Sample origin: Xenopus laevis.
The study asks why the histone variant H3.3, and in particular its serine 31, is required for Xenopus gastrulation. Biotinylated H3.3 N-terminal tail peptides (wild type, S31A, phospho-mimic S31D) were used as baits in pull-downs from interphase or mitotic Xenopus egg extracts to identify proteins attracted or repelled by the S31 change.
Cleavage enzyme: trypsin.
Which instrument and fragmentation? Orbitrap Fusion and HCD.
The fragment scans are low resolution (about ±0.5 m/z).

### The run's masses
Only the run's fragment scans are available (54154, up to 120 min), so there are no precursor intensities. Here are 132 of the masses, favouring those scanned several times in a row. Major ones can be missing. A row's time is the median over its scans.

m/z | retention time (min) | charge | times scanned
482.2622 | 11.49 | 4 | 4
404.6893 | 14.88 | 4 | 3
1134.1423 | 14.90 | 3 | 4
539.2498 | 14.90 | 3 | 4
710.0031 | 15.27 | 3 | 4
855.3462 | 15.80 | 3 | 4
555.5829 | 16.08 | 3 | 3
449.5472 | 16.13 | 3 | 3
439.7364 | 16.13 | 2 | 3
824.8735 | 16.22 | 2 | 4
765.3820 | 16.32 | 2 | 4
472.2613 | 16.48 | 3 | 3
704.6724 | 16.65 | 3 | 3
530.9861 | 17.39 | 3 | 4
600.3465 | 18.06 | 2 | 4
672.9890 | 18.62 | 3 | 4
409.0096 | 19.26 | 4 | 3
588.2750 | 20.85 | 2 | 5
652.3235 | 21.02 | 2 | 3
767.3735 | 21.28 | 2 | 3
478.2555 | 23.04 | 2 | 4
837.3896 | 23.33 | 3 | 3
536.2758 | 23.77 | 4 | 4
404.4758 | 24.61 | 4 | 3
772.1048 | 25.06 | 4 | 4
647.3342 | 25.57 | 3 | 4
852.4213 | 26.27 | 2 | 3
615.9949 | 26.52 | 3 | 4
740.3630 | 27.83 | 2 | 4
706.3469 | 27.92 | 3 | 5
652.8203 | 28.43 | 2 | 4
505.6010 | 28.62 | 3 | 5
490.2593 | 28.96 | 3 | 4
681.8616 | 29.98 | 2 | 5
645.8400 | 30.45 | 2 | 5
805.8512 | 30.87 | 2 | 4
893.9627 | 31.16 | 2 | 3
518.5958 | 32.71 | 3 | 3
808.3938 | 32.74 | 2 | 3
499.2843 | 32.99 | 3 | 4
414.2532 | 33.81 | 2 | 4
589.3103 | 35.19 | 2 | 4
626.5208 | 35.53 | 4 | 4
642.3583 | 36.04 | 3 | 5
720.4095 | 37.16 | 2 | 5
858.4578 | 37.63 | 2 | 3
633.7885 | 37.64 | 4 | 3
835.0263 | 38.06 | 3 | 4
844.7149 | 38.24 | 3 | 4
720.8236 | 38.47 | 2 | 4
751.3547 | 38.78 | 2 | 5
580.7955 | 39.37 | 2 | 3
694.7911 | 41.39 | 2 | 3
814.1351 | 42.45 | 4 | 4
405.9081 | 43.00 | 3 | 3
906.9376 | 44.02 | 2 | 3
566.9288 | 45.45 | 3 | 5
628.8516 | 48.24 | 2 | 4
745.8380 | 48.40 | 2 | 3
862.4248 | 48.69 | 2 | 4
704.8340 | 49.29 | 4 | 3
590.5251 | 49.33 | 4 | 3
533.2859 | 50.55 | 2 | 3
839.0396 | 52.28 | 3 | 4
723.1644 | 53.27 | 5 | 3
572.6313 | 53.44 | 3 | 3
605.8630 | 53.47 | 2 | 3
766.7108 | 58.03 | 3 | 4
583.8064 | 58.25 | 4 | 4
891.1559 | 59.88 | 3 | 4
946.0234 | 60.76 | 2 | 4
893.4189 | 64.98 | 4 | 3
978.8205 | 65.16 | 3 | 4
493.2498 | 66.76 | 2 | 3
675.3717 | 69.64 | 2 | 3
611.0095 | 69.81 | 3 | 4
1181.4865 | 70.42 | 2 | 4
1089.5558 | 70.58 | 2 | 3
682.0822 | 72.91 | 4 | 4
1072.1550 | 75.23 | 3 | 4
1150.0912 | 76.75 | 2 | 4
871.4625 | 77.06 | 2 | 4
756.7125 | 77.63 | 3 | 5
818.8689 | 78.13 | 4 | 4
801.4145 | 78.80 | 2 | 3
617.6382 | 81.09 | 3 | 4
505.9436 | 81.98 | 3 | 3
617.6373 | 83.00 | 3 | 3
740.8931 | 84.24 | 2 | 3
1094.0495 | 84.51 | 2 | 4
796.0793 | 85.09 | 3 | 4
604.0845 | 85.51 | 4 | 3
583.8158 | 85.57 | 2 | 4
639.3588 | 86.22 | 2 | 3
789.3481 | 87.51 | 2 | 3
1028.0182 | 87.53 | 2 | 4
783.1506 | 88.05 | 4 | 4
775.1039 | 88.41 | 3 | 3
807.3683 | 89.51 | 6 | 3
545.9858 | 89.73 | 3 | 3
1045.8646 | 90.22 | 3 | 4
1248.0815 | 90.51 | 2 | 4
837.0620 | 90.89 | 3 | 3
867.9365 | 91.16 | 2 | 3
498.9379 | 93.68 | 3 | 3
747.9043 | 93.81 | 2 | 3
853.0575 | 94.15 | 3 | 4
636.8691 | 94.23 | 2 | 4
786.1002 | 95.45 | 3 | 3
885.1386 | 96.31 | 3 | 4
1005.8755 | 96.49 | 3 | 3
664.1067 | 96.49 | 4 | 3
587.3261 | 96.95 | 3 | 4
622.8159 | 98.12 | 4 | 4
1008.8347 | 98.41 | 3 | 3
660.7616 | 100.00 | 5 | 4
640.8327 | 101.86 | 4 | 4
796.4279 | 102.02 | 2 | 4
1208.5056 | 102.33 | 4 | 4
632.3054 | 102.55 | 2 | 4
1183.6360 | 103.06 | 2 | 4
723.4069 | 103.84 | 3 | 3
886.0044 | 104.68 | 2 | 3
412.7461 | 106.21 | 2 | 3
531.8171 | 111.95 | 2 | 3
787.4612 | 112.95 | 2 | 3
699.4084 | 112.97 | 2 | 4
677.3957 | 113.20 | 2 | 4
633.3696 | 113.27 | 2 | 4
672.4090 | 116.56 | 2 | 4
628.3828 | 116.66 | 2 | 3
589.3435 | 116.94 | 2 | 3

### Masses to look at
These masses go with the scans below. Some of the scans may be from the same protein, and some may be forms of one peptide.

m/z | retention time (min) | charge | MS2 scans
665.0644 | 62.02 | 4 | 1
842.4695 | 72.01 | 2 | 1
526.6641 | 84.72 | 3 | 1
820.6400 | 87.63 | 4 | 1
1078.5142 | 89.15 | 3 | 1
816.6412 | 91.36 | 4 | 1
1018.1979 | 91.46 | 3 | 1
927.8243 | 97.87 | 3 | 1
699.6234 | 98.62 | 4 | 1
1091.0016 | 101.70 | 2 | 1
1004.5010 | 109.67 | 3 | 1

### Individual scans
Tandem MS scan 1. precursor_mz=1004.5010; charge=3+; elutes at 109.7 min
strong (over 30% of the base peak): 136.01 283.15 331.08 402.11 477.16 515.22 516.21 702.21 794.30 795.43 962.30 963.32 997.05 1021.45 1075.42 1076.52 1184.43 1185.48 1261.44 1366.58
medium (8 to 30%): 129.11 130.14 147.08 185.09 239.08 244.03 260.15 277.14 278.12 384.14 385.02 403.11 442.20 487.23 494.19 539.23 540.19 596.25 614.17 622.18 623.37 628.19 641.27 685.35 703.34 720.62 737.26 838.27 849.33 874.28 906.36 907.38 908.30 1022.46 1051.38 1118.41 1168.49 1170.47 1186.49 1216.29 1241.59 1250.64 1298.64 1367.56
Call: THYLIGYNLPSYEYLYNLGDQYALK - very strong
From: a variant or close relative of Dolichyl-diphosphooligosaccharide--protein glycosyltransferase subunit 1 (rpn1.L, Q7ZXV2)
Ion assignments: [(136.01, "imm(Y)"), (147.08, "y1"), (239.08, "b2"), (260.15, "y2"), (331.08, "y3"), (384.14, "b3-H2O"), (402.11, "b3"), (403.11, "b3 13C"), (477.16, "y4-NH3"), (494.19, "y4"), (515.22, "b4"), (622.18, "y5"), (628.19, "b5"), (685.35, "b6"), (737.26, "y6"), (794.30, "y7"), (849.33, "b14-NH3++ or b14-H2O++"), (907.38, "y8"), (962.30, "b8"), (963.32, "b8 13C"), (1021.45, "y9"), (1022.46, "y9 13C"), (1075.42, "b9"), (1184.43, "y10"), (1241.59, "b11-H2O"), (1250.64, "b21-H2O++")]

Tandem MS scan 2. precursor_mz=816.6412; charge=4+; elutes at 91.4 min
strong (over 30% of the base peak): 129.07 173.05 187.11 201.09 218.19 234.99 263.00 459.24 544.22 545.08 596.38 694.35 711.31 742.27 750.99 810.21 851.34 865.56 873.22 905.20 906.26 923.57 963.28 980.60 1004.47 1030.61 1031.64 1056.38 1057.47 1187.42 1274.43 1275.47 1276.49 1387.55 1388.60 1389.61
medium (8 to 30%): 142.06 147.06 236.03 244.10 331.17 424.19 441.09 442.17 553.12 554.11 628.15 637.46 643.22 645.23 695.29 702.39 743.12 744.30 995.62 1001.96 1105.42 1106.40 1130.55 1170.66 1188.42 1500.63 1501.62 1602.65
Call: MMVDKDGQVTVTNDGATILSMMDVDHQIAK - very strong
From: T-complex protein 1 subunit epsilon (XELAEV_18000429mg, A0A974GZ61)
Ion assignments: [(129.07, "y1-H2O"), (147.06, "y1"), (218.19, "y2"), (234.99, "a2"), (263.00, "b2"), (331.17, "y3"), (441.09, "y4-H2O"), (459.24, "y4"), (553.12, "b10++"), (596.38, "y5"), (711.31, "y6"), (750.99, "y13++"), (810.21, "y7"), (865.56, "y16++"), (905.20, "b8"), (995.62, "b19++"), (1004.47, "b9"), (1030.61, "y19++"), (1056.38, "y9"), (1105.42, "b10"), (1130.55, "y21++"), (1187.42, "y10"), (1188.42, "y10 13C"), (1274.43, "y11"), (1275.47, "y11 13C"), (1387.55, "y12"), (1388.60, "y12 13C"), (1500.63, "y13"), (1501.62, "y13 13C")]

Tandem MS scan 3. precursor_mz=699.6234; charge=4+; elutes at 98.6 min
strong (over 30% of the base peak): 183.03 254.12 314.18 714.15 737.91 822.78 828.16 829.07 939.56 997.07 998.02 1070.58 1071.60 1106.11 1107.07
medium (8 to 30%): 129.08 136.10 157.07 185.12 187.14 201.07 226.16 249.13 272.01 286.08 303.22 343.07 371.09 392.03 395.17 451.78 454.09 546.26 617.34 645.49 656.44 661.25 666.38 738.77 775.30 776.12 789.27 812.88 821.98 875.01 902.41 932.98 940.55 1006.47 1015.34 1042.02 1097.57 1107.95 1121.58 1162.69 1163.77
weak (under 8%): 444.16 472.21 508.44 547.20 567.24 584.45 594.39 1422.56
Call: (ac)-SALGTLAFDEYGRPFIIIKDQDRK - very strong
From: T-complex protein 1 subunit epsilon (XELAEV_18000429mg, A0A974GZ61)
Ion assignments: [(129.08, "y1-H2O"), (136.10, "imm(Y)"), (183.03, "b2-H2O"), (201.07, "b2"), (286.08, "a3 or y2-NH3"), (303.22, "y2"), (314.18, "b3"), (343.07, "a4"), (371.09, "b4"), (395.17, "y6++"), (444.16, "a5"), (451.78, "y7++"), (454.09, "b5-H2O"), (472.21, "b5"), (508.44, "y8++"), (546.26, "y4"), (547.20, "y4 13C"), (567.24, "b6-H2O"), (656.44, "b7"), (661.25, "y5"), (714.15, "y17+++"), (737.91, "y18+++"), (775.30, "a8 or y19+++"), (789.27, "y6"), (828.16, "y21+++"), (875.01, "y14++"), (902.41, "y7"), (939.56, "y15++"), (997.07, "y16++"), (1015.34, "y8"), (1070.58, "y17++"), (1106.11, "y18++"), (1162.69, "y19++")]

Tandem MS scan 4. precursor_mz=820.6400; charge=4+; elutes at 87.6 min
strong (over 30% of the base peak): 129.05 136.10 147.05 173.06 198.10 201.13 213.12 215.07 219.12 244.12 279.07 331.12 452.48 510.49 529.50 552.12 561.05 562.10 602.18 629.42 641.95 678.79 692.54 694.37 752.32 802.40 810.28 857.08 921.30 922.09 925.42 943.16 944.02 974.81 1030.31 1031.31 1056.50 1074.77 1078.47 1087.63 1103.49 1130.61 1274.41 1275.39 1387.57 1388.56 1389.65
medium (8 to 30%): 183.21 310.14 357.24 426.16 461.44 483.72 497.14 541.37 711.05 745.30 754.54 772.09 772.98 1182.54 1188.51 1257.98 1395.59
Relative to scan 2, the neutral mass is about 16.00 Da heavier. The peaks in common include that scan's y1, y3, y7, y9, y11, y12, y19++ and y21++. Shifted by that mass: scan 2's b2 to 279.07, b8 to 921.30.
Call: MM(ox)VDKDGQVTVTNDGATILSMMDVDHQIAK - weak / M(ox)MVDKDGQVTVTNDGATILSMMDVDHQIAK - very weak
The doubt is over which residue is modified.
From: T-complex protein 1 subunit epsilon (XELAEV_18000429mg, A0A974GZ61)
Ion assignments, taking the likeliest candidate: [(129.05, "y1-H2O"), (147.05, "y1"), (279.07, "b2"), (331.12, "y3"), (461.44, "b8++"), (810.28, "y7"), (921.30, "b8"), (925.42, "y8"), (1030.31, "y19++"), (1056.50, "y9"), (1130.61, "y21++"), (1274.41, "y11"), (1275.39, "y11 13C"), (1387.57, "y12"), (1388.56, "y12 13C")]

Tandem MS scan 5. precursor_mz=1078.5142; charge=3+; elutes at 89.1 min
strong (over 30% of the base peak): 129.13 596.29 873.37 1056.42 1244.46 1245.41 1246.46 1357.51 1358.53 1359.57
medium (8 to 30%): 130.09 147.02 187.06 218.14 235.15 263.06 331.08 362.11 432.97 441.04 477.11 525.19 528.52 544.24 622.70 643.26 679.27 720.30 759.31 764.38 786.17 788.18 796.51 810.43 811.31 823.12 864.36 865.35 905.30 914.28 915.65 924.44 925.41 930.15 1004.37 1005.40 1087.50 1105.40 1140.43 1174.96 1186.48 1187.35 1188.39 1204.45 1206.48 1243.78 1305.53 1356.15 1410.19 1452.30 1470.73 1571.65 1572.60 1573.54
Call: MMVDKDGQVTVTNDGATILGMMDVDHQIAK - very strong
From: a variant or close relative of T-complex protein 1 subunit epsilon (XELAEV_18000429mg, A0A974GZ61)
Ion assignments: [(129.13, "y1-H2O"), (147.02, "y1"), (218.14, "y2"), (263.06, "b2"), (331.08, "y3"), (362.11, "b3"), (477.11, "b4"), (596.29, "y5"), (622.70, "y11++"), (679.27, "y12++"), (720.30, "b6"), (796.51, "b15++"), (810.43, "y7"), (811.31, "y7 13C"), (873.37, "b17-H2O++"), (905.30, "b8"), (925.41, "y8"), (1004.37, "b9"), (1056.42, "y9"), (1087.50, "b10-H2O"), (1105.40, "b10"), (1186.48, "b11-H2O"), (1187.35, "y10"), (1188.39, "y10 13C"), (1204.45, "b11"), (1244.46, "y11"), (1245.41, "y11 13C"), (1305.53, "b12"), (1357.51, "y12"), (1358.53, "y12 13C"), (1452.30, "b27++"), (1470.73, "y13"), (1571.65, "y14"), (1572.60, "y14 13C")]

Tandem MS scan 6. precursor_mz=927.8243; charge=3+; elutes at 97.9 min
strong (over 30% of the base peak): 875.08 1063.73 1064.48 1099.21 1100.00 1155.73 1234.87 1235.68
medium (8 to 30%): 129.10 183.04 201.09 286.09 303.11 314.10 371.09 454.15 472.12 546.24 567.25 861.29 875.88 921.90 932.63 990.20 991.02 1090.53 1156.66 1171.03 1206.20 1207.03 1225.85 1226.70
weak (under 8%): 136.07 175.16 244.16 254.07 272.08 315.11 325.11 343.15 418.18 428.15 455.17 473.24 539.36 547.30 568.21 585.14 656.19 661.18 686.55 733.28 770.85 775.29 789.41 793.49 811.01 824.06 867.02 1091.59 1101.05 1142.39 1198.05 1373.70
Call: (ac)-SALGTLAFDDYGRPFIIIKDQDRK - very strong
From: a variant or close relative of T-complex protein 1 subunit epsilon (XELAEV_18000429mg, A0A974GZ61)
Ion assignments: [(129.10, "y1-H2O"), (136.07, "imm(Y)"), (183.04, "b2-H2O"), (201.09, "b2"), (286.09, "a3 or y2-NH3"), (303.11, "y2"), (314.10, "b3"), (343.15, "a4"), (371.09, "b4"), (418.18, "y3"), (454.15, "b5-H2O"), (455.17, "b5-H2O 13C"), (472.12, "b5"), (473.24, "b5 13C"), (546.24, "y4"), (547.30, "y4 13C"), (567.25, "b6-H2O"), (568.21, "b6-H2O 13C"), (585.14, "b6"), (656.19, "b7"), (661.18, "y5"), (789.41, "y6"), (793.49, "y13++"), (861.29, "y22+++"), (875.08, "y14++"), (921.90, "prec-H2O+++"), (932.63, "y15++"), (990.20, "y16++"), (1063.73, "y17++"), (1090.53, "y18-NH3++ or y18-H2O++"), (1099.21, "y18++"), (1155.73, "y19++"), (1206.20, "y20++"), (1234.87, "y21++")]

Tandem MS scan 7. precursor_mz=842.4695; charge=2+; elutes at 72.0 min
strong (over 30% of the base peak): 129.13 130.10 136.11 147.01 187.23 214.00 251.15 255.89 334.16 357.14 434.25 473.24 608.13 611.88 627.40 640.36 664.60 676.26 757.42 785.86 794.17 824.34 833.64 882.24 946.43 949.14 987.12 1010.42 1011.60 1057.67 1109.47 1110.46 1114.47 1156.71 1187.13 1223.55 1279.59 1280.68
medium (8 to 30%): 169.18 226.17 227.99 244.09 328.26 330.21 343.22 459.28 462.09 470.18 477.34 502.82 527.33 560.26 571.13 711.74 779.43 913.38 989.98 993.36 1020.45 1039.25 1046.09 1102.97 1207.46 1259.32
Call: LGYAGIVKEISFGTTK - very strong
From: T-complex protein 1 subunit epsilon (XELAEV_18000429mg, A0A974GZ61)
Ion assignments: [(136.11, "imm(Y)"), (147.01, "y1"), (334.16, "b3"), (462.09, "b5"), (611.88, "y11++"), (640.36, "y6 or y12++"), (676.26, "y13++"), (757.42, "y14++"), (785.86, "y15++"), (833.64, "prec-H2O++"), (882.24, "y8"), (913.38, "b9-H2O"), (993.36, "y9-NH3"), (1010.42, "y9"), (1109.47, "y10"), (1110.46, "y10 13C"), (1279.59, "y12")]

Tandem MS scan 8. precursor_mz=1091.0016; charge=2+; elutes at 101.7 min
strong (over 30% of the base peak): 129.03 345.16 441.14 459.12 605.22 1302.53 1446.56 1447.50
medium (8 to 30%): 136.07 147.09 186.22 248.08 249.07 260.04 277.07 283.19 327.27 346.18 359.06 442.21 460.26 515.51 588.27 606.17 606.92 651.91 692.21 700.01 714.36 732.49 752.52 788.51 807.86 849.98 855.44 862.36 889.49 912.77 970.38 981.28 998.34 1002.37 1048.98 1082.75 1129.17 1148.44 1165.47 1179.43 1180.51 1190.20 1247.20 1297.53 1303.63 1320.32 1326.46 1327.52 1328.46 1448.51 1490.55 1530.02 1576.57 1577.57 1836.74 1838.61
Call: (pyro)-QFVTFEGSHYFYSPYPTK - very strong
From: Dolichyl-diphosphooligosaccharide--protein glycosyltransferase subunit 1 (rpn1.L, Q7ZXV2)
Ion assignments: [(129.03, "y1-H2O"), (136.07, "imm(Y)"), (147.09, "y1"), (248.08, "y2"), (345.16, "y3"), (441.14, "b4-H2O"), (459.12, "b4"), (460.26, "b4 13C"), (588.27, "b5-H2O or y5-NH3"), (605.22, "y5"), (606.17, "b5"), (651.91, "y10++"), (692.21, "y6"), (855.44, "y7"), (862.36, "b8-NH3"), (998.34, "b9-H2O"), (1002.37, "y8"), (1148.44, "y9-NH3"), (1165.47, "y9"), (1179.43, "b10"), (1180.51, "b10 13C"), (1302.53, "y10"), (1303.63, "y10 13C"), (1326.46, "b11"), (1446.56, "y12"), (1447.50, "y12 13C"), (1576.57, "b13"), (1577.57, "b13 13C"), (1836.74, "b15")]

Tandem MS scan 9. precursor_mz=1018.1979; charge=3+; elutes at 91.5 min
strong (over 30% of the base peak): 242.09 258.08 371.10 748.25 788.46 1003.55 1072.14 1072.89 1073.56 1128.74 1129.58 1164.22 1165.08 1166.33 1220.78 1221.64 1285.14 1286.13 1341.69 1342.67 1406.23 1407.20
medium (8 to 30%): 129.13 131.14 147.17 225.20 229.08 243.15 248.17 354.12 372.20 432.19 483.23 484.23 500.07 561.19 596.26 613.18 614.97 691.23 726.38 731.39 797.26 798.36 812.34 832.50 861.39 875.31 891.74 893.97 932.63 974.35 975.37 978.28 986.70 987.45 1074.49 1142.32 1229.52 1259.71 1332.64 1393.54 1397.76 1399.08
Call: IQELEIALGLRNPSGEEEASQGAVEALTK - very strong
From: Kinesin-like protein (XB5953084.L, A0A8J0VK45)
Ion assignments: [(129.13, "y1-H2O"), (147.17, "y1"), (225.20, "b2-NH3"), (242.09, "b2"), (248.17, "y2"), (354.12, "b3-NH3"), (371.10, "b3"), (372.20, "b3 13C"), (432.19, "y4"), (561.19, "y5"), (596.26, "b5-NH3"), (613.18, "b5"), (726.38, "b6"), (731.39, "y7"), (788.46, "y8"), (861.39, "b16++"), (987.45, "y19++"), (1003.55, "y10"), (1072.14, "y21++"), (1128.74, "y22++"), (1164.22, "y23++"), (1220.78, "y24++"), (1285.14, "y25++"), (1332.64, "y13"), (1341.69, "y26++"), (1406.23, "y27++")]

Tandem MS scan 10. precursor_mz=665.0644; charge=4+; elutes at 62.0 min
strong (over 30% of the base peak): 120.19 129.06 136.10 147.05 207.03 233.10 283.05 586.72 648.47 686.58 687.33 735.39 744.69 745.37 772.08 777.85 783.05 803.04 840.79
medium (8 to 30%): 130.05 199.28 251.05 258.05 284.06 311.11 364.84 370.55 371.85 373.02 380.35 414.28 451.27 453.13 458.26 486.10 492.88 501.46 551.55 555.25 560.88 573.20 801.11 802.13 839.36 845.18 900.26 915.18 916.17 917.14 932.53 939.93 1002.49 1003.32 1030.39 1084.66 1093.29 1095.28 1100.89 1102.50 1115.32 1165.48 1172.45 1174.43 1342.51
Call: FYQNNKDFIDSLGLSHEQNMEK - strong
From: Eukaryotic translation initiation factor 3 subunit M (eif3m, Q7ZYU8)
Ion assignments: [(120.19, "imm(F)"), (129.06, "y1-H2O"), (136.10, "imm(Y)"), (147.05, "y1"), (258.05, "y2-H2O"), (283.05, "a2"), (311.11, "b2"), (458.26, "y7++ or y12+++"), (586.72, "y10++"), (686.58, "b11++ or y12++"), (744.69, "y13++"), (772.08, "b13++"), (783.05, "y20+++"), (801.11, "y14++"), (915.18, "y7"), (1002.49, "y8"), (1115.32, "y9"), (1172.45, "y10"), (1174.43, "y20++")]

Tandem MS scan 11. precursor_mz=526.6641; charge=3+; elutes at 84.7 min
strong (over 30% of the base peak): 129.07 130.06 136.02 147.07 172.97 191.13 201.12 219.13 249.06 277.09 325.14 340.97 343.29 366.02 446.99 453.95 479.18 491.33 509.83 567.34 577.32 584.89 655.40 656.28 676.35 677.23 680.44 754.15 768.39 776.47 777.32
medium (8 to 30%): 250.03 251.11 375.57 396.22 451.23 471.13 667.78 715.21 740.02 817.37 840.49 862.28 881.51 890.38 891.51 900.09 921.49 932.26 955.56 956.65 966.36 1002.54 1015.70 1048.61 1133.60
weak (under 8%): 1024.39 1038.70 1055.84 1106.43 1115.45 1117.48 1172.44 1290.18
Call: AFLLDHLLALKPVK - very strong
From: Eukaryotic translation initiation factor 3 subunit M (eif3m, Q7ZYU8)
Ion assignments: [(129.07, "y1-H2O"), (147.07, "y1"), (191.13, "a2"), (219.13, "b2"), (325.14, "y3-H2O"), (343.29, "y3"), (471.13, "y4"), (509.83, "y9++"), (567.34, "y10++"), (655.40, "y6"), (680.44, "y12++"), (754.15, "y13++"), (768.39, "y7"), (881.51, "y8"), (1133.60, "y10")]

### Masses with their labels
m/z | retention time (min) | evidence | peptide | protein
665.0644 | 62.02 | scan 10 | FYQNNKDFIDSLGLSHEQNMEK | eif3m
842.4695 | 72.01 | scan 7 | LGYAGIVKEISFGTTK | T-complex protein 1 subunit epsilon (A0A974GZ61)
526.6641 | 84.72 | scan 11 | AFLLDHLLALKPVK | eif3m
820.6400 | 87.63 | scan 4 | MM(ox)VDKDGQVTVTNDGATILSMMDVDHQIAK (site uncertain) | T-complex protein 1 subunit epsilon (A0A974GZ61)
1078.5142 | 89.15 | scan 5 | MMVDKDGQVTVTNDGATILGMMDVDHQIAK | a variant or close relative of T-complex protein 1 subunit epsilon (A0A974GZ61)
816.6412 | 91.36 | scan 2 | MMVDKDGQVTVTNDGATILSMMDVDHQIAK | T-complex protein 1 subunit epsilon (A0A974GZ61)
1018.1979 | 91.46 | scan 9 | IQELEIALGLRNPSGEEEASQGAVEALTK | Kinesin-like protein (A0A8J0VK45)
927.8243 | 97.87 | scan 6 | (ac)-SALGTLAFDDYGRPFIIIKDQDRK | a variant or close relative of T-complex protein 1 subunit epsilon (A0A974GZ61)
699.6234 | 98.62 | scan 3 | (ac)-SALGTLAFDEYGRPFIIIKDQDRK | T-complex protein 1 subunit epsilon (A0A974GZ61)
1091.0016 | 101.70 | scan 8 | (pyro)-QFVTFEGSHYFYSPYPTK | rpn1.L
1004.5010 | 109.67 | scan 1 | THYLIGYNLPSYEYLYNLGDQYALK | a variant or close relative of rpn1.L

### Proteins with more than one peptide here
- Scans 1 and 8: 2 peptides of Dolichyl-diphosphooligosaccharide--protein glycosyltransferase subunit 1 (rpn1.L, Q7ZXV2) or of its close relatives.
- Scans 2, 3, 4, 5, 6 and 7: 5 peptides of T-complex protein 1 subunit epsilon (XELAEV_18000429mg, A0A974GZ61) or of its close relatives.
- Scans 10 and 11: 2 peptides of Eukaryotic translation initiation factor 3 subunit M (eif3m, Q7ZYU8). These scans cover residues 217-230 and 255-276 of its 374 residues.